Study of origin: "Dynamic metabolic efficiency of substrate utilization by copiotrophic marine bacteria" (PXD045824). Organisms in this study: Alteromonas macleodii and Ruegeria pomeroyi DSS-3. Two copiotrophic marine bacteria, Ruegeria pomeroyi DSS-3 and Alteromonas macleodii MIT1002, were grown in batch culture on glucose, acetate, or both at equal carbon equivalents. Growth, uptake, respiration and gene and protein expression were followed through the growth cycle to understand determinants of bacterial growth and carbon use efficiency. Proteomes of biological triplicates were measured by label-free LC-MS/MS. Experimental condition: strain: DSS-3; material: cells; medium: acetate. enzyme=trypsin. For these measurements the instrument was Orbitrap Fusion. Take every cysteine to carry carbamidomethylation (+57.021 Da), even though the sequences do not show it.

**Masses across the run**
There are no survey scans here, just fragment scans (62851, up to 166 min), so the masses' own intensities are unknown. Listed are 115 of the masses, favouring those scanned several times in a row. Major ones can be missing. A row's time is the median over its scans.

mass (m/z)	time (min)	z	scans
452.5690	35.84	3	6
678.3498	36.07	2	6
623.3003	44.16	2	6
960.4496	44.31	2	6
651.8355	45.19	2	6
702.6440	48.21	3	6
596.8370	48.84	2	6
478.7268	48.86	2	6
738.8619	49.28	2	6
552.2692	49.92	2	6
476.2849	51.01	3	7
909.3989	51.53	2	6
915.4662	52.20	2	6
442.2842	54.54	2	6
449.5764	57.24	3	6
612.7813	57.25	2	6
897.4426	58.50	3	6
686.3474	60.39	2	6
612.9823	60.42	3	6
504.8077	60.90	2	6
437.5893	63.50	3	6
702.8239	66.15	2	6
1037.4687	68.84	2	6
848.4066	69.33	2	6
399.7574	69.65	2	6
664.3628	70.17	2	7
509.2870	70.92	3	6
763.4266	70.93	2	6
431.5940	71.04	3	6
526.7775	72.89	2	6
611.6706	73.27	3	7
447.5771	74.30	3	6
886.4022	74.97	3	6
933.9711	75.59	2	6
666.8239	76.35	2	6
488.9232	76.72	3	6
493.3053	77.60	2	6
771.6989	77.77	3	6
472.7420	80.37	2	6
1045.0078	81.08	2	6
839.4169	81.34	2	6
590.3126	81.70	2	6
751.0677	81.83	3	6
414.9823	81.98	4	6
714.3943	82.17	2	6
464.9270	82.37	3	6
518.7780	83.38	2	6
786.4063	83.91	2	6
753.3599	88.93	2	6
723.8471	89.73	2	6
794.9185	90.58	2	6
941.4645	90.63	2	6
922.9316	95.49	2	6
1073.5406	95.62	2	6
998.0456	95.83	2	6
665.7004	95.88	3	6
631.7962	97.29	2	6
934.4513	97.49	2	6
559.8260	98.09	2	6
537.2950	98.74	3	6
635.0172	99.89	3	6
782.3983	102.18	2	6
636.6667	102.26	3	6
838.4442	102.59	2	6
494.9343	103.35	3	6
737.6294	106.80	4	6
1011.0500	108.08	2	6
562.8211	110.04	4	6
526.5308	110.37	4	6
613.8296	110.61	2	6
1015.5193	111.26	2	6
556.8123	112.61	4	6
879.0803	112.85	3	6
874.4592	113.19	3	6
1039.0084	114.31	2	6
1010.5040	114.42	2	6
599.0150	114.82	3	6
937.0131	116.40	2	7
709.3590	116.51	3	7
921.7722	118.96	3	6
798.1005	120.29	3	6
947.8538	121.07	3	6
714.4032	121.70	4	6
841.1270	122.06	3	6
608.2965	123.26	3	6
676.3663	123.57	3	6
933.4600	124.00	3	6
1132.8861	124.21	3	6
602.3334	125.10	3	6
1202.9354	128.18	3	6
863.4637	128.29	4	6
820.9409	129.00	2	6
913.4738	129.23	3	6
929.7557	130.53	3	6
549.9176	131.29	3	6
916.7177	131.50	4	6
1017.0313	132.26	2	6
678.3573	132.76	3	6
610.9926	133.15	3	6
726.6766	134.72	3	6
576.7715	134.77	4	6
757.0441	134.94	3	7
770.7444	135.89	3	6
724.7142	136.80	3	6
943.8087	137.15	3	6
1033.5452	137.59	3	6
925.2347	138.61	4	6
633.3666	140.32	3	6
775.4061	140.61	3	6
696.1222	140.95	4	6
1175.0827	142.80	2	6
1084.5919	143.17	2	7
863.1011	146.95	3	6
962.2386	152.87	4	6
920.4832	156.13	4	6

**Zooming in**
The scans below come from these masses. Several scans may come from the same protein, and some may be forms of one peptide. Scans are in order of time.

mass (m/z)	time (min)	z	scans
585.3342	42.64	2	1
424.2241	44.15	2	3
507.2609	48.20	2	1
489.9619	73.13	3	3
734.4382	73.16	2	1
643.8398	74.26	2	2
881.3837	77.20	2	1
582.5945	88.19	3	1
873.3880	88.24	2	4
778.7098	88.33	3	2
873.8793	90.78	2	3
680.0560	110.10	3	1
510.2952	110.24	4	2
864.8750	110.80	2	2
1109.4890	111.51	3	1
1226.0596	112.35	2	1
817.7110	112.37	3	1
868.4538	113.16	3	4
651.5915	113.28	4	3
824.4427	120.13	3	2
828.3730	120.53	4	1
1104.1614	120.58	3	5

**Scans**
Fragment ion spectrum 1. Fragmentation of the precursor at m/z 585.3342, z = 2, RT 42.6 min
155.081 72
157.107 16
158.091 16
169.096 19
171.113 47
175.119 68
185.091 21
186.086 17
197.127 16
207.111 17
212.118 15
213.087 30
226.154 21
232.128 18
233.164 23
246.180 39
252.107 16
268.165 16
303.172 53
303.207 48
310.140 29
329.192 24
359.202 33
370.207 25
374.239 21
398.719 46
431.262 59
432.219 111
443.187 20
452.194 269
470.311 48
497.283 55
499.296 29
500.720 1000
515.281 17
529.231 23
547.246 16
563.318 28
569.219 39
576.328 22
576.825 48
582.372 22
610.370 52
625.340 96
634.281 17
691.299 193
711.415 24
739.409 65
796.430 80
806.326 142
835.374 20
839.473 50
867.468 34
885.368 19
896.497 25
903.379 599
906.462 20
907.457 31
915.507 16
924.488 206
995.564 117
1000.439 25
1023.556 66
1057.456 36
Peak annotations:
mz,ion
246.180,y2
374.239,y4
431.262,y5
329.192,b3
497.283,b5
610.370,b6
739.409,b7
370.207,b7^2+
796.430,b8
398.719,b8^2+
867.468,b9
924.488,b10
1023.556,b11
907.457,b10-NH3
582.372,a6
711.415,a7
839.473,a9
896.497,a10
995.564,a11
576.328,precursor-H2O^2+
576.825,precursor-NH3^2+
186.086,GAG internal
Peptide: RATPALEGAGVK, very high, 99%
From: Pirin domain protein (SPO1737, Q5LSN0)
Probable co-eluting peptide: LGPPDGSDEGAR (2+), giving b2 171.113, y1 175.119, b3 268.165, y4 432.219, y5 547.246, y6 634.281, y7 691.299, y8 806.326, y9 903.379, y11 1057.456

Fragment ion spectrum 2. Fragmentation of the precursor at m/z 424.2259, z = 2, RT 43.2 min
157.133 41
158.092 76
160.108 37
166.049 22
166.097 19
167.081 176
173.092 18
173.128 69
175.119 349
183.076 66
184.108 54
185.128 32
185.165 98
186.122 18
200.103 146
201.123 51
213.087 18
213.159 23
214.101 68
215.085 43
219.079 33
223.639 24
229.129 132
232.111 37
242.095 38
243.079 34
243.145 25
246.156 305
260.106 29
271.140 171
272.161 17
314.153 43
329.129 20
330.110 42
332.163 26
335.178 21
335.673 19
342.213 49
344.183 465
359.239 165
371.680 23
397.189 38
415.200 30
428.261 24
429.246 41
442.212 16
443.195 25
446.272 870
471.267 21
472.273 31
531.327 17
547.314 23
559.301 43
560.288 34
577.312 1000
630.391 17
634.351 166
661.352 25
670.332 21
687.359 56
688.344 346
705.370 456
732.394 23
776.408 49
Peak annotations:
mz,ion
175.119,y1
246.156,y2
359.239,y3
446.272,y4
223.639,y4^2+
577.312,y5
705.370,y6
776.408,y7
271.140,b3
158.092,y1-NH3
229.129,y2-NH3
342.213,y3-NH3
428.261,y4-H2O
429.246,y4-NH3
559.301,y5-H2O
560.288,y5-NH3
687.359,y6-H2O
688.344,y6-NH3
344.183,y6-H2O^2+
243.145,a3
157.133,LA-CO internal
173.128,SL-CO internal
185.128,LA internal
200.103,AQ internal
201.123,SL internal
219.079,MS internal
232.111,QM-CO internal
260.106,QM internal
272.161,SLA internal
314.153,MSL-H2O internal
332.163,MSL internal
Peptide: AAQMSLAR, very high, 99%
From: Oxidoreductase, short-chain dehydrogenase/reductase family (SPO2679, Q5LQ17)

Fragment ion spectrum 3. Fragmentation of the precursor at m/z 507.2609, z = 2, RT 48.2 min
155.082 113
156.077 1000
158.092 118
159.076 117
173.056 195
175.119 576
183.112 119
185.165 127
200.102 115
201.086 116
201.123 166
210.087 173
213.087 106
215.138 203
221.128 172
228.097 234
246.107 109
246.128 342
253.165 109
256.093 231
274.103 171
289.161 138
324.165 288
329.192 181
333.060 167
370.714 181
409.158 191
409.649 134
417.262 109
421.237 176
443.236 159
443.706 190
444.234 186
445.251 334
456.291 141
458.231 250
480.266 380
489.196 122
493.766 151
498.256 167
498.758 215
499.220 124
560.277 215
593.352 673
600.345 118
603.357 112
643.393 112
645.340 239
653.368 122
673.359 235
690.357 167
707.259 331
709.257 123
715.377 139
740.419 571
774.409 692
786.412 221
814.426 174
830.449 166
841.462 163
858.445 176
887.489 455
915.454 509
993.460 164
Peak annotations:
mz,ion
156.077,y1
324.165,y3
480.266,y4
593.352,y5
740.419,y6
370.714,y6^2+
841.462,y7
421.237,y7^2+
173.056,b2
274.103,b3
690.357,b6
858.445,b8
256.093,b3-H2O
246.107,a3
830.449,a8
498.256,precursor-H2O^2+
417.262,FIR internal
Peptide: N(+0.98)GTFIRPAH, high, 95%
From: Pirin domain protein (SPO1737, Q5LSN0)

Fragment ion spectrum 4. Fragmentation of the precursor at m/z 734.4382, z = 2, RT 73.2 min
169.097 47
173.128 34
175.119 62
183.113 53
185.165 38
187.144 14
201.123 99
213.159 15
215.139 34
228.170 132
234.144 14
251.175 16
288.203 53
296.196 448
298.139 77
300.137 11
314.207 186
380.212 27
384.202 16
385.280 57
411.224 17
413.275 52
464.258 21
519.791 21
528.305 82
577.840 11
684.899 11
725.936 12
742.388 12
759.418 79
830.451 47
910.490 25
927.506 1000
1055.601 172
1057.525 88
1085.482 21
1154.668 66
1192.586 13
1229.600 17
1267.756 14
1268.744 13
Peak annotations:
mz,ion
175.119,y1
288.203,y2
759.418,y7
380.212,y7^2+
830.451,y8
927.506,y9
464.258,y9^2+
1055.601,y10
528.305,y10^2+
1154.668,y11
577.840,y11^2+
1267.756,y12
684.899,y13^2+
201.123,b2
314.207,b3
413.275,b4
742.388,y7-NH3
519.791,y10-NH3^2+
183.113,b2-H2O
296.196,b3-H2O
173.128,a2
385.280,a4
169.097,PA internal
185.165,IV-CO internal
187.144,TI-CO internal
213.159,IV internal
215.139,TI internal
228.170,VK internal
300.137,APM internal
Peptide: VTIVKPAPMATALR, very high, 99%
From: Oxidoreductase, short-chain dehydrogenase/reductase family (SPO2679, Q5LQ17)

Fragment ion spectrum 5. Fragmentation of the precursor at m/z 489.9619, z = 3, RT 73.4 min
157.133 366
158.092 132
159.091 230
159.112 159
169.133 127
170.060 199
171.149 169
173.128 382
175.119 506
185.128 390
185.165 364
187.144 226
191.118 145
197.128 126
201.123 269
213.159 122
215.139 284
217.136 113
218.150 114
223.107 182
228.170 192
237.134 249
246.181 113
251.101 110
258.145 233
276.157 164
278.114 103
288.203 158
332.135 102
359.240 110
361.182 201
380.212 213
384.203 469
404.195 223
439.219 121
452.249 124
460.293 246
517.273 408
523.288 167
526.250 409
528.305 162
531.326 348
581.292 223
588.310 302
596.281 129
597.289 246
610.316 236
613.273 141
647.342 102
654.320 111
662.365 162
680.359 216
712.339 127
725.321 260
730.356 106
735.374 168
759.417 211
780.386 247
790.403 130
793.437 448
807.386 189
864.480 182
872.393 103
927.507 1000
The same neutral mass as scan 4, at another charge and at about the same time. Recurring here: scan 4's b2, y1, y2, y7, y7^2+, y9 and y10^2+.
Peak annotations:
mz,ion
175.119,y1
288.203,y2
359.240,y3
531.326,y5
662.365,y6
759.417,y7
380.212,y7^2+
927.507,y9
528.305,y10^2+
201.123,b2
158.092,y1-NH3
173.128,a2
Peptide: VTIVKPAPMATALR, very high, 99%
From: Oxidoreductase, short-chain dehydrogenase/reductase family (SPO2679, Q5LQ17)
Probable co-eluting peptide: FVHPDEFASYEK (3+), giving y2 276.157, b3 384.203, y3 439.219, y4 526.250, b5 596.281, y5 597.289, b6 725.321, b7 872.393

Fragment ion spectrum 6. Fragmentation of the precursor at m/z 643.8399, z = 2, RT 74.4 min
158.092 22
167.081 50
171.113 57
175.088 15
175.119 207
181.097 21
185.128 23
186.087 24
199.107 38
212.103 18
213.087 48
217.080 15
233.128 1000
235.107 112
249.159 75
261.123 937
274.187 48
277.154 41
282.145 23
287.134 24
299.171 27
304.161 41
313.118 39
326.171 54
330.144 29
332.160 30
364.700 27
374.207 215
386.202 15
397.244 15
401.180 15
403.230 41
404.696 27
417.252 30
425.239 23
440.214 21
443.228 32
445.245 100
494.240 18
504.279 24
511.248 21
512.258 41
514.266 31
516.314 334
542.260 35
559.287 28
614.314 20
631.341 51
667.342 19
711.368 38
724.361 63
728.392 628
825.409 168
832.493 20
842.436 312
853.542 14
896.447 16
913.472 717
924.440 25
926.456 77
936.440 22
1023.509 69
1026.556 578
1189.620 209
Peak annotations:
mz,ion
175.119,y1
304.161,y2
403.230,y3
516.314,y4
631.341,y5
728.392,y6
364.700,y6^2+
842.436,y7
913.472,y8
1026.556,y9
1189.620,y10
261.123,b2
374.207,b3
445.245,b4
559.287,b5
158.092,y1-NH3
287.134,y2-NH3
386.202,y3-NH3
614.314,y5-NH3
711.368,y6-NH3
825.409,y7-NH3
896.447,y8-NH3
542.260,b5-NH3
233.128,a2
417.252,a4
185.128,IA internal
186.087,AN internal
212.103,NP internal
213.087,PD internal
249.159,YI-CO internal
277.154,YI internal
299.171,IAN internal
326.171,PDL internal
425.239,PDLV internal
440.214,NPDL internal
Peptide: PYIANPDLVER, very high, 99%
From: NADH-dependent flavin oxidoreductase, Oye family (SPO2615, Q5LQ81)

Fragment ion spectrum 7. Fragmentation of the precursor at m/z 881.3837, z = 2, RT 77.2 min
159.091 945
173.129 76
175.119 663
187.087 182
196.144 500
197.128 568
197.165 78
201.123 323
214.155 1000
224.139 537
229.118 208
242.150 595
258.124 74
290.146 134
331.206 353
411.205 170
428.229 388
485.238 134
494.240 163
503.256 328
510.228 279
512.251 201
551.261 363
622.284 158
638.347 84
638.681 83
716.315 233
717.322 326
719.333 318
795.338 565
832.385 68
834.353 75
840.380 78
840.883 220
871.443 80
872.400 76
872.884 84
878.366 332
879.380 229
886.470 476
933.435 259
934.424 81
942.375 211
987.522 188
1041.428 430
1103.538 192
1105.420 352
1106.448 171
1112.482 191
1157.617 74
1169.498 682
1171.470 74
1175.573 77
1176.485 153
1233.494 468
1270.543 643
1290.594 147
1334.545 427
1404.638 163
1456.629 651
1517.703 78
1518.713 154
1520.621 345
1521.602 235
Peak annotations:
mz,ion
175.119,y1
290.146,y2
510.228,y4
795.338,y7
942.375,y8
1176.485,y10
1233.494,y11
1334.545,y12
1520.621,y13
242.150,b2
428.229,b3
1112.482,y10-CH4SO
1169.498,y11-CH4SO
1270.543,y12-CH4SO
1456.629,y13-CH4SO
224.139,b2-H2O
411.205,b3-NH3
512.251,b4-NH3
214.155,a2
159.091,imm(W)
Peptide: QLWTGAYM(+15.99)GNNGYDR, very high, 99%
From: NADH-dependent flavin oxidoreductase, Oye family (SPO2615, Q5LQ81)

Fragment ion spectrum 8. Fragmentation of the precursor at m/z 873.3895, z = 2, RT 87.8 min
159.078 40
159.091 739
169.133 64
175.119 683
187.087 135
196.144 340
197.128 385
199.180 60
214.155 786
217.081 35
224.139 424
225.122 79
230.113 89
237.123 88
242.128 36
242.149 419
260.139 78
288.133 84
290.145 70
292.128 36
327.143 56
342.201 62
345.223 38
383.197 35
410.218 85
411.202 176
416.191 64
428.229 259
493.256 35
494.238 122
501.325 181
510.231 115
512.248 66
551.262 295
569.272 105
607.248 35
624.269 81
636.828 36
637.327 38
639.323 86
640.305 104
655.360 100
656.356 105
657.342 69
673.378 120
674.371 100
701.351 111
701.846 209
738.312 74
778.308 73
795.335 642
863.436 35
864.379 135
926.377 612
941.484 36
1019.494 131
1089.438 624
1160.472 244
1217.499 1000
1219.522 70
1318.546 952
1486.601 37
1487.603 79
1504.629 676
Against scan 7, this peptide measures about 15.99 Da lighter. Recurring here: that scan's b2, b3, y1, y2, y4 and y7. Shifted by that mass: that scan's y8 to 926.377, y10 to 1160.472, y11 to 1217.499, y12 to 1318.546, y13 to 1504.629.
Peak annotations:
mz,ion
175.119,y1
290.145,y2
510.231,y4
624.269,y5
738.312,y6
795.335,y7
926.377,y8
1089.438,y9
1160.472,y10
1217.499,y11
1318.546,y12
1504.629,y13
242.149,b2
428.229,b3
607.248,y5-NH3
778.308,y7-NH3
1487.603,y13-NH3
224.139,b2-H2O
225.122,b2-NH3
410.218,b3-H2O
411.202,b3-NH3
512.248,b4-NH3
569.272,b5-NH3
639.323,b6-H2O
640.305,b6-NH3
1219.522,b11-NH3
214.155,a2
864.379,precursor-H2O^2+
159.078,TG internal
230.113,TGA internal
260.139,WT-CO internal
288.133,WT internal
292.128,GAY internal
416.191,WTGA internal
159.091,imm(W)
Peptide: QLWTGAYMGNNGYDR, very high, 99%
From: NADH-dependent flavin oxidoreductase, Oye family (SPO2615, Q5LQ81)

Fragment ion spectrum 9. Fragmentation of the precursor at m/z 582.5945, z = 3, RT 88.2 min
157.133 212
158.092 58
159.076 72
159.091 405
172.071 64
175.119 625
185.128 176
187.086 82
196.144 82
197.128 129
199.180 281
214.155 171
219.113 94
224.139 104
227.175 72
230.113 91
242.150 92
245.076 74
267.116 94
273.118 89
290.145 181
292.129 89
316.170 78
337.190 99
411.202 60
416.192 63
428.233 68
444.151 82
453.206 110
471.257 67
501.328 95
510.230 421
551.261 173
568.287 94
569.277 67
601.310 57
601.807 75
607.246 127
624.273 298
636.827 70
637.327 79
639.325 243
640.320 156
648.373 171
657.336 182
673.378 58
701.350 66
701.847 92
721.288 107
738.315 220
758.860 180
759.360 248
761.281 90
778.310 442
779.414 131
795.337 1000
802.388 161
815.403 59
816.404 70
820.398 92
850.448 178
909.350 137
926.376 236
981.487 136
The same neutral mass as scan 8, at another charge and at about the same time. Shared peaks include that scan's b3, y1, y2, y4, y5, y6, y7 and y8.
Peak annotations:
mz,ion
175.119,y1
290.145,y2
453.206,y3
510.230,y4
624.273,y5
738.315,y6
795.337,y7
926.376,y8
242.150,b2
428.233,b3
657.336,b6
820.398,b7
158.092,y1-NH3
273.118,y2-NH3
607.246,y5-NH3
721.288,y6-NH3
778.310,y7-NH3
909.350,y8-NH3
224.139,b2-H2O
411.202,b3-NH3
568.287,b5-H2O
639.325,b6-H2O
802.388,b7-H2O
214.155,a2
159.076,TG internal
172.071,GN internal
230.113,TGA internal
292.129,GAY internal
416.192,WTGA internal
159.091,imm(W)
Peptide: QLWTGAYMGNNGYDR, very high, 99%
From: NADH-dependent flavin oxidoreductase, Oye family (SPO2615, Q5LQ81)

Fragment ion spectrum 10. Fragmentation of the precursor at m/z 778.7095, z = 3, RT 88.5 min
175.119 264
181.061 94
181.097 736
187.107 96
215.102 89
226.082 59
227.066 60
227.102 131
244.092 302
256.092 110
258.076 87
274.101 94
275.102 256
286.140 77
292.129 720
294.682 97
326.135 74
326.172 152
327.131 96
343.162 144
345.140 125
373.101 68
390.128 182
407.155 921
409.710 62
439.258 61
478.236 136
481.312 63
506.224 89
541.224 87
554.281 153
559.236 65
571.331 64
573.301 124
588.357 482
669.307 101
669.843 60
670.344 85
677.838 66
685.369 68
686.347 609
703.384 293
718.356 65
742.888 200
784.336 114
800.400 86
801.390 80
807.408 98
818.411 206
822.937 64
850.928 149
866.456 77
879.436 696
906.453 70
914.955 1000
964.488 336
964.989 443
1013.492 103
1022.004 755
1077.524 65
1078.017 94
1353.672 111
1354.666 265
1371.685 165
Peak annotations:
mz,ion
175.119,y1
588.357,y5
294.682,y5^2+
703.384,y6
818.411,y7
409.710,y7^2+
573.301,y10^2+
1371.685,y12
686.347,y12^2+
742.888,y13^2+
807.408,y14^2+
850.928,y15^2+
879.436,y16^2+
914.955,y17^2+
964.488,y18^2+
1022.004,y19^2+
292.129,b2
407.155,b3
506.224,b4
571.331,y5-NH3
685.369,y6-H2O
800.400,y7-H2O
801.390,y7-NH3
1353.672,y12-H2O
1354.666,y12-NH3
677.838,y12-NH3^2+
1013.492,y19-NH3^2+
1077.524,y20-NH3^2+
275.102,b2-NH3
390.128,b3-NH3
187.107,DV-CO internal
215.102,DV internal
227.102,PE internal
244.092,QD internal
256.092,GSE-H2O internal
274.101,GSE internal
286.140,DVA internal
326.172,PEV internal
343.162,QDV internal
345.140,AGSE internal
439.258,IPEV internal
554.281,PEVID internal
669.307,PEVIDD internal
964.989,y18^2+ isotope
1078.017,y20-NH3^2+ isotope
Peptide: YQDVAGSEIPEVIDDDGTRVR, very high, 99%
From: Pirin domain protein (SPO1737, Q5LSN0)

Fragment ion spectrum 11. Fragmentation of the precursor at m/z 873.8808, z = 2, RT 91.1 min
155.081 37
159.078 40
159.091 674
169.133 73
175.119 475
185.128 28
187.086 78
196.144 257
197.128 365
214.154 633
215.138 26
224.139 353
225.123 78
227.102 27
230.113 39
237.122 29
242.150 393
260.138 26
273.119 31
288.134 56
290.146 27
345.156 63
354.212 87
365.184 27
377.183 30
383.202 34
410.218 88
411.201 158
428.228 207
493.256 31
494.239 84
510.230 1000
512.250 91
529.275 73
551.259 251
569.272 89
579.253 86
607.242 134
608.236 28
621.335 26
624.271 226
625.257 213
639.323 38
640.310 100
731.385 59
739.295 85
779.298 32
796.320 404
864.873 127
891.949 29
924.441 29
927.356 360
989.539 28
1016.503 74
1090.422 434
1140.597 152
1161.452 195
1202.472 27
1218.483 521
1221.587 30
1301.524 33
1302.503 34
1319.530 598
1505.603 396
Relative to scan 8, the neutral mass is about 0.98 Da heavier. Shared peaks include that scan's b2, b3, y1, y2 and y4. Shifted by that mass: that scan's y5 to 625.257, y6 to 739.295, y7 to 796.320, y8 to 927.356, y9 to 1090.422.
Peak annotations:
mz,ion
175.119,y1
290.146,y2
510.230,y4
625.257,y5
739.295,y6
796.320,y7
927.356,y8
1090.422,y9
1161.452,y10
1218.483,y11
1319.530,y12
1505.603,y13
242.150,b2
428.228,b3
529.275,b4
273.119,y2-NH3
607.242,y5-H2O
779.298,y7-NH3
1301.524,y12-H2O
1302.503,y12-NH3
224.139,b2-H2O
225.123,b2-NH3
410.218,b3-H2O
411.201,b3-NH3
512.250,b4-NH3
569.272,b5-NH3
639.323,b6-H2O
640.310,b6-NH3
214.154,a2
864.873,precursor-H2O^2+
159.078,TG internal
230.113,TGA internal
260.138,WT-CO internal
288.134,WT internal
345.156,WTG internal
159.091,imm(W)
Peptide: QLWTGAYMGNN(+0.98)GYDR, high, 85% / QLWTGAYMGN(+0.98)NGYDR, very low, 10%
Positional isomers that this scan does not fully resolve.
From: NADH-dependent flavin oxidoreductase, Oye family (SPO2615, Q5LQ81)

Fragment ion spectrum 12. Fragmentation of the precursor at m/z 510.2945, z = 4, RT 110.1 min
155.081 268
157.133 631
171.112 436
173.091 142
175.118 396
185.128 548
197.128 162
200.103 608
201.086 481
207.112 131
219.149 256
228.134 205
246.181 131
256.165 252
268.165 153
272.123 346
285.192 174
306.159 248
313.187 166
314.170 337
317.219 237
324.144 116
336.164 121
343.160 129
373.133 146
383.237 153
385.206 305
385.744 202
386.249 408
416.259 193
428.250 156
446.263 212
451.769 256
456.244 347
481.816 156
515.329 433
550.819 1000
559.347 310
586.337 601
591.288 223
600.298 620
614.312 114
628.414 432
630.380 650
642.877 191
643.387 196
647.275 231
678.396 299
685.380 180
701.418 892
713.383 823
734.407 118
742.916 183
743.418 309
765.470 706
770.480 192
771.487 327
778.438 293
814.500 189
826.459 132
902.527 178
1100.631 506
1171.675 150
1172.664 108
Peak annotations:
mz,ion
175.118,y1
416.259,y4
515.329,y5
628.414,y6
765.470,y7
383.237,y7^2+
902.527,y8
451.769,y8^2+
1100.631,y10
550.819,y10^2+
1171.675,y11
586.337,y11^2+
642.877,y12^2+
678.396,y13^2+
742.916,y14^2+
778.438,y15^2+
171.112,b2
228.134,b3
734.407,y14-NH3^2+
826.459,y16-NH3^2+
200.103,GAA internal
256.165,AAL internal
272.123,AEA internal
313.187,LGAA internal
314.170,LAE internal
336.164,PTH internal
385.206,ALAE internal
685.380,PTHHIV internal
743.418,y14^2+ isotope
Peptide: GLGAALAEALAPTHHIVAVAR, very high, 99%
From: Oxidoreductase, short-chain dehydrogenase/reductase family (SPO2679, Q5LQ17)

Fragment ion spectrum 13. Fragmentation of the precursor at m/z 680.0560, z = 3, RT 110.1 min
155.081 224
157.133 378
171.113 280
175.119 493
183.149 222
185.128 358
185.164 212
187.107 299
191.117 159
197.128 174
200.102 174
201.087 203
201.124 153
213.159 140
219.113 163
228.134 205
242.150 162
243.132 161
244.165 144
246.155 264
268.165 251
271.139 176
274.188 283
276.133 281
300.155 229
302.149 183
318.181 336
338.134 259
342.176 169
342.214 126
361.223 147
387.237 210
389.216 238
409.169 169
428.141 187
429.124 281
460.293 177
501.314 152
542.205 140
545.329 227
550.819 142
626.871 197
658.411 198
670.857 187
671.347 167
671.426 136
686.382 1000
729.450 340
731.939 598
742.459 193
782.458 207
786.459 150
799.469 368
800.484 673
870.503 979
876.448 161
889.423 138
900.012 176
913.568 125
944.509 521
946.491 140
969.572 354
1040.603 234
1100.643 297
The same neutral mass as scan 12, in a different charge state and at about the same time. Shared peaks include that scan's b2, b3, y1, y10 and y10^2+.
Peak annotations:
mz,ion
175.119,y1
246.155,y2
1100.643,y10
550.819,y10^2+
870.503,y17^2+
171.113,b2
228.134,b3
Peptide: GLGAALAEALAPTHHIVAVAR, high, 90%
From: Oxidoreductase, short-chain dehydrogenase/reductase family (SPO2679, Q5LQ17)

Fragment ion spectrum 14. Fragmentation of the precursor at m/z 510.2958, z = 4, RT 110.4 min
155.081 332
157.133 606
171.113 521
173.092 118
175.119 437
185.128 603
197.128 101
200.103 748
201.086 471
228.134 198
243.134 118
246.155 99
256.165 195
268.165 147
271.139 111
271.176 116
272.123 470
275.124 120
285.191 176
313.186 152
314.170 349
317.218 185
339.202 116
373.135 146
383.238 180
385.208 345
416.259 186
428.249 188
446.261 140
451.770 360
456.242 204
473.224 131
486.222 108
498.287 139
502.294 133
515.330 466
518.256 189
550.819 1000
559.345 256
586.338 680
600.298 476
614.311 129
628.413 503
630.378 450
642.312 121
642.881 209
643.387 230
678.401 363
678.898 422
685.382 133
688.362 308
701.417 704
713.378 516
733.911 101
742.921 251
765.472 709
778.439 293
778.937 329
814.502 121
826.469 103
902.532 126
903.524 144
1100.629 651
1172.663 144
The same precursor as scan 12 and at about the same time. The peaks in common include that scan's y8^2+, y10, y10^2+, y11^2+, y12^2+, y13^2+, y14^2+ and y15^2+.
Peak annotations:
mz,ion
175.119,y1
246.155,y2
416.259,y4
515.330,y5
628.413,y6
765.472,y7
383.238,y7^2+
902.532,y8
451.770,y8^2+
502.294,y9^2+
1100.629,y10
550.819,y10^2+
586.338,y11^2+
642.881,y12^2+
678.401,y13^2+
742.921,y14^2+
778.439,y15^2+
171.113,b2
228.134,b3
733.911,y14-H2O^2+
826.469,y16-NH3^2+
157.133,AL-CO internal
173.092,AE-CO internal
185.128,AL internal
200.103,GAA internal
201.086,AE internal
256.165,AAL internal
272.123,AEA internal
275.124,HH internal
313.186,LGAA internal
314.170,LAE internal
385.208,ALAE internal
473.224,PTHH internal
685.382,PTHHIV internal
643.387,y12^2+ isotope
678.898,y13^2+ isotope
778.937,y15^2+ isotope
Peptide: GLGAALAEALAPTHHIVAVAR, very high, 99%
From: Oxidoreductase, short-chain dehydrogenase/reductase family (SPO2679, Q5LQ17)

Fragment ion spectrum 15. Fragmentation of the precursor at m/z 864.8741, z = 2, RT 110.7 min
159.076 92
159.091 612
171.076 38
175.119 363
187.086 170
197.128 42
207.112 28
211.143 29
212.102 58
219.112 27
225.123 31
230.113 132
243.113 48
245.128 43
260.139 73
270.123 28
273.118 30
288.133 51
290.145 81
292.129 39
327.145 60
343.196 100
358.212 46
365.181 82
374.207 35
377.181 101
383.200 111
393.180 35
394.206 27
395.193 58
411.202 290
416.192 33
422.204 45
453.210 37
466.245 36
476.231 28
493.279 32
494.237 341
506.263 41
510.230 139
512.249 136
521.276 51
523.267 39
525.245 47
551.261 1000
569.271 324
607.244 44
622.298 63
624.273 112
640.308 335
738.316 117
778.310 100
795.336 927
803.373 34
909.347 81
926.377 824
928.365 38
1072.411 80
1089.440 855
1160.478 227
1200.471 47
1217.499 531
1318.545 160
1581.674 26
Relative to scan 9, this peptide measures about 17.03 Da lighter. Shared peaks include scan 9's y1, y2, y3, y4, y5, y6, y7 and y8. Shifted by that mass: scan 9's b2 to 225.123, b3 to 411.202, b6 to 640.308, b7 to 803.373.
Peak annotations:
mz,ion
175.119,y1
290.145,y2
453.210,y3
510.230,y4
624.273,y5
738.316,y6
795.336,y7
926.377,y8
1089.440,y9
1160.478,y10
1217.499,y11
1318.545,y12
225.123,b2
411.202,b3
512.249,b4
569.271,b5
640.308,b6
803.373,b7
273.118,y2-NH3
607.244,y5-NH3
778.310,y7-NH3
909.347,y8-NH3
1072.411,y9-NH3
1200.471,y11-NH3
207.112,b2-H2O
494.237,b4-H2O
551.261,b5-H2O
622.298,b6-H2O
197.128,a2
159.076,TG internal
212.102,TGA-H2O internal
230.113,TGA internal
260.139,WT-CO internal
270.123,WT-H2O internal
288.133,WT internal
292.129,GAY internal
416.192,WTGA internal
159.091,imm(W)
Peptide: (-17.03)-QLWTGAYMGNNGYDR, very high, 99%
From: NADH-dependent flavin oxidoreductase, Oye family (SPO2615, Q5LQ81)

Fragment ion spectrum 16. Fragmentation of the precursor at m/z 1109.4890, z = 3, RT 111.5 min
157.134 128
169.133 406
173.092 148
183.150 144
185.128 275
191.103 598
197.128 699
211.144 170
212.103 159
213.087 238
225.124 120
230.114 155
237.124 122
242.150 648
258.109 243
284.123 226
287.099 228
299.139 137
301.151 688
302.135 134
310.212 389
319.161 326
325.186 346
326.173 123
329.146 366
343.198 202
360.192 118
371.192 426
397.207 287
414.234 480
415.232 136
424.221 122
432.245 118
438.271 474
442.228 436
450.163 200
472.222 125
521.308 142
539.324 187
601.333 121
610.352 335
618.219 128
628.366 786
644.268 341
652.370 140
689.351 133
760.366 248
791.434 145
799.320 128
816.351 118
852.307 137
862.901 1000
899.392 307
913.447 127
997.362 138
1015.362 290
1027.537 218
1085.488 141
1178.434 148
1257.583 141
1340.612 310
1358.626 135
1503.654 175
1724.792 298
Peak annotations:
mz,ion
191.103,y2
319.161,y3
432.245,y4
628.366,y6
791.434,y7
185.128,b2
371.192,b4
442.228,b5
652.370,b7
913.447,b9
1085.488,b11
1257.583,b13
1358.626,b14
173.092,y2-H2O
301.151,y3-H2O
302.135,y3-NH3
414.234,y4-H2O
610.352,y6-H2O
424.221,b5-H2O
1340.612,b14-H2O
157.134,a2
343.198,a4
258.109,AAD internal
284.123,DAP internal
287.099,GGGD internal
310.212,PVL internal
325.186,PLN internal
329.146,AADA internal
360.192,YPV internal
397.207,DAPL internal
438.271,PVLQ internal
472.222,PLNM(+15.99) internal
644.268,PLNM(+15.99)GD internal
Peptide: LAADAPLNM(+15.99)GDTATYYGGGDEGYTDYPVLQTA, high, 90%
From: NADH-dependent flavin oxidoreductase, Oye family (SPO2615, Q5LQ81)

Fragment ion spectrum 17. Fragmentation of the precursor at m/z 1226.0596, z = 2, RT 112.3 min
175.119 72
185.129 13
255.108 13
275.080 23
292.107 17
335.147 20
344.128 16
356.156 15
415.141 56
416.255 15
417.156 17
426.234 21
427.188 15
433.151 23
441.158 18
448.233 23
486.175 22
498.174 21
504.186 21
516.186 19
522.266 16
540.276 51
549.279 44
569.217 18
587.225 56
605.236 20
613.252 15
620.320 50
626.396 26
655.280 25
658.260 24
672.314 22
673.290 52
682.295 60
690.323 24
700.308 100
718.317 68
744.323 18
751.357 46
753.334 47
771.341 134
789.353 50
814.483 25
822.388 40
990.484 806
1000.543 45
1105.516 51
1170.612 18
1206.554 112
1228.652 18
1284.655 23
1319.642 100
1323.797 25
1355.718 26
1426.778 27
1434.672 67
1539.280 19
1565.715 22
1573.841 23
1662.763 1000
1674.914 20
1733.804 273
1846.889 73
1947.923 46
Peak annotations:
mz,ion
175.119,y1
335.147,y2
448.233,y3
549.279,y4
620.320,y5
751.357,y6
822.388,y7
990.484,y9
1105.516,y10
1206.554,y11
1319.642,y12
1434.672,y13
1565.715,y14
1662.763,y15
1733.804,y16
1846.889,y17
1947.923,y18
433.151,b5
504.186,b6
605.236,b7
718.317,b8
789.353,b9
415.141,b5-H2O
486.175,b6-H2O
587.225,b7-H2O
700.308,b8-H2O
771.341,b9-H2O
690.323,a8
185.129,LA internal
275.080,CGG internal
344.128,PMD internal
673.290,PMDITD internal
Peptide: ACGGSATLAPMDITDPAAMATLCR, very high, 99%
From: Oxidoreductase, short-chain dehydrogenase/reductase family (SPO2679, Q5LQ17)

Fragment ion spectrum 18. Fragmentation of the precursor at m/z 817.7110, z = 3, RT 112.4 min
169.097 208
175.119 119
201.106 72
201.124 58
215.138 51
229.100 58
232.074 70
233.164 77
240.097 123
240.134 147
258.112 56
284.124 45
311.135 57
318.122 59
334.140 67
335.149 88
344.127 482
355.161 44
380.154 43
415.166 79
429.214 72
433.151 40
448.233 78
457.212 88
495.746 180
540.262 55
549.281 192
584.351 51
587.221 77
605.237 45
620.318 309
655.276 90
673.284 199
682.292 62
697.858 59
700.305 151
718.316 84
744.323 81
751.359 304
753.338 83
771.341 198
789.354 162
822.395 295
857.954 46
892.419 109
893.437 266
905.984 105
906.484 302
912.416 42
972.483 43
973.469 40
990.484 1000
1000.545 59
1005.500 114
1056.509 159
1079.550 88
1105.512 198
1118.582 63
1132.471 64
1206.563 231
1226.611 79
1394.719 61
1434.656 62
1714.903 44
Same neutral mass as scan 17, at another charge and at about the same time. Shared peaks include scan 17's y3, y4, y5, y6, y7, y9, y10 and y11.
Peak annotations:
mz,ion
175.119,y1
335.149,y2
448.233,y3
549.281,y4
620.318,y5
751.359,y6
822.395,y7
893.437,y8
990.484,y9
495.746,y9^2+
1105.512,y10
1206.563,y11
232.074,b2
433.151,b5
605.237,b7
718.316,b8
789.354,b9
1132.471,b12
318.122,y2-NH3
972.483,y9-H2O
587.221,b7-H2O
700.305,b8-H2O
771.341,b9-H2O
169.097,AP internal
201.106,PM-CO internal
215.138,TL internal
229.100,PM internal
240.134,PAA internal
284.124,DPA internal
344.127,PMD internal
355.161,DPAA internal
415.166,APMD internal
457.212,PMDI internal
673.284,PMDITD internal
Peptide: ACGGSATLAPMDITDPAAMATLCR, very high, 99%
From: Oxidoreductase, short-chain dehydrogenase/reductase family (SPO2679, Q5LQ17)

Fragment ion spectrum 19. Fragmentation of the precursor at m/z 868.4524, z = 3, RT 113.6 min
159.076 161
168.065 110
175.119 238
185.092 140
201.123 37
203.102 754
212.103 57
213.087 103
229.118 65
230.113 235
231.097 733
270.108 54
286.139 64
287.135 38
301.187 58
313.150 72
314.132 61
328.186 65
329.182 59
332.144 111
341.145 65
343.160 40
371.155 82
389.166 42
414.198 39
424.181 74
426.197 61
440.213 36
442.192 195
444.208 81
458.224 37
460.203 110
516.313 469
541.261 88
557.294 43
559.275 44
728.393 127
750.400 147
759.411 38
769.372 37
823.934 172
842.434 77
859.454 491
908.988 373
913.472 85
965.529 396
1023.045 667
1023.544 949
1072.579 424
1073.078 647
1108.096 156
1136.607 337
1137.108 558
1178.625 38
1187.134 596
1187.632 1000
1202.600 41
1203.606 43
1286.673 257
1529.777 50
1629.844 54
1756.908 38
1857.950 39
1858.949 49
Relative to scan 6, the neutral mass is about 1316.67 Da heavier. Recurring here: that scan's y1, y4, y6, y7 and y8. Moved by the same mass, divided by the ion's charge: scan 6's y6^2+ to 1023.045 (y18^2+ here).
Peak annotations:
mz,ion
175.119,y1
516.313,y4
728.393,y6
842.434,y7
913.472,y8
1286.673,y11
750.400,y13^2+
823.934,y14^2+
859.454,y15^2+
908.988,y16^2+
965.529,y17^2+
1023.045,y18^2+
1072.579,y19^2+
1108.096,y20^2+
1136.607,y21^2+
1187.134,y22^2+
231.097,b2
332.144,b3
389.166,b4
460.203,b5
559.275,b6
287.135,y2-NH3
1629.844,y14-NH3
1178.625,y22-NH3^2+
213.087,b2-H2O
314.132,b3-H2O
371.155,b4-H2O
442.192,b5-H2O
541.261,b6-H2O
769.372,b8-H2O
1857.950,b18-H2O
203.102,a2
159.076,TG internal
201.123,DL-CO internal
212.103,NP internal
229.118,DL internal
230.113,TGA internal
286.139,AVD internal
328.186,VDL internal
329.182,TGAV internal
343.160,GAVD internal
440.213,NPDL internal
1023.544,y18^2+ isotope
1073.078,y19^2+ isotope
1137.108,y21^2+ isotope
1187.632,y22^2+ isotope
1858.949,b18-H2O isotope
Peptide: TETGAVDLVAFGRPYIANPDLVER, very high, 99%
From: NADH-dependent flavin oxidoreductase, Oye family (SPO2615, Q5LQ81)

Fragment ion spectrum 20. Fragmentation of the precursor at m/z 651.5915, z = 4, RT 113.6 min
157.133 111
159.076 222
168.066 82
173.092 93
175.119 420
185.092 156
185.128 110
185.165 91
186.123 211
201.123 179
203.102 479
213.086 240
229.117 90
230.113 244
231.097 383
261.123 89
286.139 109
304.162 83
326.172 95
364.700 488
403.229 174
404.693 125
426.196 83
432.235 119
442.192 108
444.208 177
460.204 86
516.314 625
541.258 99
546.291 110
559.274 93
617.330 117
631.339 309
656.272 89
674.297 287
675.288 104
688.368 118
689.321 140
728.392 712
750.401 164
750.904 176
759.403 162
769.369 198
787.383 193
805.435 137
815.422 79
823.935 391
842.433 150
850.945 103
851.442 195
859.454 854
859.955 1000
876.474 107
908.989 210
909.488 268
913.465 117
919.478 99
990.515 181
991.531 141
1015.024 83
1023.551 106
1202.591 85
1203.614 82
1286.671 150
The same neutral mass as scan 19, at another charge and at about the same time. Recurring here: that scan's y6, y7, y8, y11, y13^2+, y14^2+, y15^2+ and y16^2+.
Peak annotations:
mz,ion
175.119,y1
304.162,y2
403.229,y3
516.314,y4
631.339,y5
728.392,y6
364.700,y6^2+
842.433,y7
913.465,y8
1286.671,y11
750.401,y13^2+
823.935,y14^2+
859.454,y15^2+
908.989,y16^2+
231.097,b2
460.204,b5
559.274,b6
674.297,b7
787.383,b8
815.422,y14-NH3^2+
850.945,y15-NH3^2+
213.086,b2-H2O
442.192,b5-H2O
541.258,b6-H2O
769.369,b8-H2O
203.102,a2
157.133,IA-CO internal
159.076,TG internal
185.128,IA internal
201.123,DL-CO internal
229.117,DL internal
230.113,TGA internal
261.123,PY internal
286.139,AVD internal
326.172,PDL internal
432.235,AFGR internal
750.904,y13^2+ isotope
851.442,y15-NH3^2+ isotope
859.955,y15^2+ isotope
909.488,y16^2+ isotope
Peptide: TETGAVDLVAFGRPYIANPDLVER, very high, 99%
From: NADH-dependent flavin oxidoreductase, Oye family (SPO2615, Q5LQ81)

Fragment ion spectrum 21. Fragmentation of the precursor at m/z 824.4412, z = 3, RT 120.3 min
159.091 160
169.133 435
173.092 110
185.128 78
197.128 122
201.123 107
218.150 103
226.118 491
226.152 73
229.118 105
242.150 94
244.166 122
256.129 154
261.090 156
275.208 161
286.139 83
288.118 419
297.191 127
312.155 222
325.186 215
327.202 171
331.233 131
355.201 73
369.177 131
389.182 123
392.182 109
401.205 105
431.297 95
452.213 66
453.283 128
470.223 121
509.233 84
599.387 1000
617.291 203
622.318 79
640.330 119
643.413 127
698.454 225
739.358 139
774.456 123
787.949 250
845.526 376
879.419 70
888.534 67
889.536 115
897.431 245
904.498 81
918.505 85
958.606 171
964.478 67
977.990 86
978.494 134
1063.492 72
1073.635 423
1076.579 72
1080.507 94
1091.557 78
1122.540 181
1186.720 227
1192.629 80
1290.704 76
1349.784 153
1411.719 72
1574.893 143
Peak annotations:
mz,ion
275.208,y2
431.297,y4
599.387,y6
698.454,y7
845.526,y8
958.606,y9
1073.635,y10
1186.720,y11
1349.784,y12
1574.893,y14
787.949,y14^2+
256.129,b3
355.201,b4
470.223,b5
640.330,b7
897.431,b10
1122.540,b12
452.213,b5-H2O
509.233,b6-H2O
622.318,b7-H2O
879.419,b10-H2O
327.202,a4
169.133,PV-CO internal
185.128,IA internal
197.128,PV internal
201.123,LD-CO internal
226.118,PQ internal
229.118,LD internal
242.150,GIA internal
286.139,DGI internal
312.155,PVD internal
325.186,VPAG internal
369.177,GPVD internal
389.182,PQY internal
392.182,YLD internal
453.283,PAGVK internal
617.291,PQYLD internal
Peptide: TGPVDGIAADPQYLDIFVPAGVKK, very high, 99%
From: Pirin domain protein (SPO1737, Q5LSN0)

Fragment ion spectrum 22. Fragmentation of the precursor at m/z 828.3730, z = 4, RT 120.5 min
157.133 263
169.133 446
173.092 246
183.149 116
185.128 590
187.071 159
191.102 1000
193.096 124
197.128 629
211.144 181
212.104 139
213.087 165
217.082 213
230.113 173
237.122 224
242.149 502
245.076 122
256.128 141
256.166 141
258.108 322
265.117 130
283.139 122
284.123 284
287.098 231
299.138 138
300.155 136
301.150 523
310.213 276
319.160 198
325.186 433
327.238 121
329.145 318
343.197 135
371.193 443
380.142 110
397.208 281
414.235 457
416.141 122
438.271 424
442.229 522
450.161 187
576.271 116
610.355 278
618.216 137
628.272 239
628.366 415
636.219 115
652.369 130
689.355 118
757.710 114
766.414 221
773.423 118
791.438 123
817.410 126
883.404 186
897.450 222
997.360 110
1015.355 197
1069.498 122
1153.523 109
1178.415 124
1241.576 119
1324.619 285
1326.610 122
Relative to scan 16, the neutral mass is about 15.98 Da lighter. Shared peaks include scan 16's b2, b4, b5, b7, y2, y3 and y6. Shifted by that mass: that scan's b9 to 897.450, b11 to 1069.498, b13 to 1241.576.
Peak annotations:
mz,ion
191.102,y2
319.160,y3
628.366,y6
185.128,b2
256.166,b3
371.193,b4
442.229,b5
652.369,b7
766.414,b8
897.450,b9
1069.498,b11
1241.576,b13
173.092,y2-H2O
301.150,y3-H2O
414.235,y4-H2O
610.355,y6-H2O
773.423,y7-H2O
1153.523,b12-NH3
1324.619,b14-H2O
157.133,a2
343.197,a4
169.133,PV-CO internal
183.149,PL-CO internal
187.071,AD internal
197.128,PV internal
211.144,PL internal
212.104,QT-H2O internal
217.082,DT internal
230.113,QT internal
237.122,TY-CO internal
242.149,LQ internal
245.076,DE internal
258.108,AAD internal
265.117,TY internal
284.123,DAP internal
287.098,GGGD internal
310.213,PVL internal
325.186,PLN internal
329.145,AADA internal
380.142,YTD internal
397.208,DAPL internal
438.271,PVLQ internal
628.272,PLNMGD internal
Peptide: LAADAPLNMGDTATYYGGGDEGYTDYPVLQTA, high, 90%
From: NADH-dependent flavin oxidoreductase, Oye family (SPO2615, Q5LQ81)

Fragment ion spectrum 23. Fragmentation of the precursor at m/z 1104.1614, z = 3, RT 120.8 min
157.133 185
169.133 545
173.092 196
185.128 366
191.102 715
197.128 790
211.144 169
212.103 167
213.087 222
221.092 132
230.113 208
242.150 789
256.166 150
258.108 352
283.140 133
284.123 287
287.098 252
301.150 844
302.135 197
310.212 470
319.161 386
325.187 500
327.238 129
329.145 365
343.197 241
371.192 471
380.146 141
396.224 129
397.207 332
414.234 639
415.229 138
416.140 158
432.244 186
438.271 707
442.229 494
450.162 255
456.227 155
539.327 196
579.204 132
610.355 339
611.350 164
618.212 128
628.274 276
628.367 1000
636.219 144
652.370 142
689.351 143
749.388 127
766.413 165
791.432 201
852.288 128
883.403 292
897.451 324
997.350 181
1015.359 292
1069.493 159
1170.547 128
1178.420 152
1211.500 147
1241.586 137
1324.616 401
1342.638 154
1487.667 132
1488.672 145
The same neutral mass as scan 22, in a different charge state and at about the same time. Recurring here: that scan's b7, b8, b9, b11, b13, y2, y3 and y6.
Peak annotations:
mz,ion
191.102,y2
319.161,y3
432.244,y4
628.367,y6
791.432,y7
185.128,b2
256.166,b3
371.192,b4
442.229,b5
652.370,b7
766.413,b8
897.451,b9
1069.493,b11
1170.547,b12
1241.586,b13
1342.638,b14
173.092,y2-H2O
301.150,y3-H2O
302.135,y3-NH3
414.234,y4-H2O
610.355,y6-H2O
611.350,y6-NH3
749.388,b8-NH3
1324.616,b14-H2O
1487.667,b15-H2O
1488.672,b15-NH3
157.133,a2
343.197,a4
169.133,PV-CO internal
197.128,PV internal
211.144,PL internal
212.103,QT-H2O internal
221.092,YG internal
230.113,QT internal
242.150,LQ internal
258.108,AAD internal
284.123,DAP internal
287.098,GGGD internal
310.212,PVL internal
325.187,PLN internal
329.145,AADA internal
380.146,YTD internal
396.224,APLN internal
397.207,DAPL internal
438.271,PVLQ internal
456.227,PLNM internal
628.274,PLNMGD internal
Peptide: LAADAPLNMGDTATYYGGGDEGYTDYPVLQTA, very high, 99%
From: NADH-dependent flavin oxidoreductase, Oye family (SPO2615, Q5LQ81)

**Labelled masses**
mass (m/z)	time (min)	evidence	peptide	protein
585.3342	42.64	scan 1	RATPALEGAGVK	Pirin domain protein (Q5LSN0)
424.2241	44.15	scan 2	AAQMSLAR	Oxidoreductase, short-chain dehydrogenase/reductase family (Q5LQ17)
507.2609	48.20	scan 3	N(+0.98)GTFIRPAH	Pirin domain protein (Q5LSN0)
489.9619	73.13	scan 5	VTIVKPAPMATALR	Oxidoreductase, short-chain dehydrogenase/reductase family (Q5LQ17)
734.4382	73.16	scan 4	VTIVKPAPMATALR	Oxidoreductase, short-chain dehydrogenase/reductase family (Q5LQ17)
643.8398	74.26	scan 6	PYIANPDLVER	NADH-dependent flavin oxidoreductase, Oye family (Q5LQ81)
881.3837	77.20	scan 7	QLWTGAYM(+15.99)GNNGYDR	NADH-dependent flavin oxidoreductase, Oye family (Q5LQ81)
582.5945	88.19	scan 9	QLWTGAYMGNNGYDR	NADH-dependent flavin oxidoreductase, Oye family (Q5LQ81)
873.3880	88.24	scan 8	QLWTGAYMGNNGYDR	NADH-dependent flavin oxidoreductase, Oye family (Q5LQ81)
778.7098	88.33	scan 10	YQDVAGSEIPEVIDDDGTRVR	Pirin domain protein (Q5LSN0)
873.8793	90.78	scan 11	QLWTGAYMGNN(+0.98)GYDR (site uncertain)	NADH-dependent flavin oxidoreductase, Oye family (Q5LQ81)
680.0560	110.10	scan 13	GLGAALAEALAPTHHIVAVAR	Oxidoreductase, short-chain dehydrogenase/reductase family (Q5LQ17)
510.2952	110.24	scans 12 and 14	GLGAALAEALAPTHHIVAVAR	Oxidoreductase, short-chain dehydrogenase/reductase family (Q5LQ17)
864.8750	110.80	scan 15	(-17.03)-QLWTGAYMGNNGYDR	NADH-dependent flavin oxidoreductase, Oye family (Q5LQ81)
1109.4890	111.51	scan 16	LAADAPLNM(+15.99)GDTATYYGGGDEGYTDYPVLQTA	NADH-dependent flavin oxidoreductase, Oye family (Q5LQ81)
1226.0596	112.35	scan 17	ACGGSATLAPMDITDPAAMATLCR	Oxidoreductase, short-chain dehydrogenase/reductase family (Q5LQ17)
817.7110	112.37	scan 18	ACGGSATLAPMDITDPAAMATLCR	Oxidoreductase, short-chain dehydrogenase/reductase family (Q5LQ17)
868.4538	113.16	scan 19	TETGAVDLVAFGRPYIANPDLVER	NADH-dependent flavin oxidoreductase, Oye family (Q5LQ81)
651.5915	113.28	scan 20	TETGAVDLVAFGRPYIANPDLVER	NADH-dependent flavin oxidoreductase, Oye family (Q5LQ81)
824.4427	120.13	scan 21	TGPVDGIAADPQYLDIFVPAGVKK	Pirin domain protein (Q5LSN0)
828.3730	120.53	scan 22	LAADAPLNMGDTATYYGGGDEGYTDYPVLQTA	NADH-dependent flavin oxidoreductase, Oye family (Q5LQ81)
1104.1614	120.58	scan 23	LAADAPLNMGDTATYYGGGDEGYTDYPVLQTA	NADH-dependent flavin oxidoreductase, Oye family (Q5LQ81)

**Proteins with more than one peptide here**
- Scans 1, 3, 10 and 21: 4 peptides of Pirin domain protein (SPO1737, Q5LSN0). These scans cover residues 11-22, 135-155, 165-188 and 295-303 of its 303 residues.
- Scans 2, 4, 5, 12, 13, 14, 17 and 18: 4 peptides of Oxidoreductase, short-chain dehydrogenase/reductase family (SPO2679, Q5LQ17). These scans cover residues 16-36, 50-73, 155-162 and 175-188 of its 214 residues.
- Scans 6, 7, 8, 9, 11, 15, 16, 19, 20, 22 and 23: 4 peptides of NADH-dependent flavin oxidoreductase, Oye family (SPO2615, Q5LQ81). These scans cover residues 282-296 and 303-358 of its 358 residues.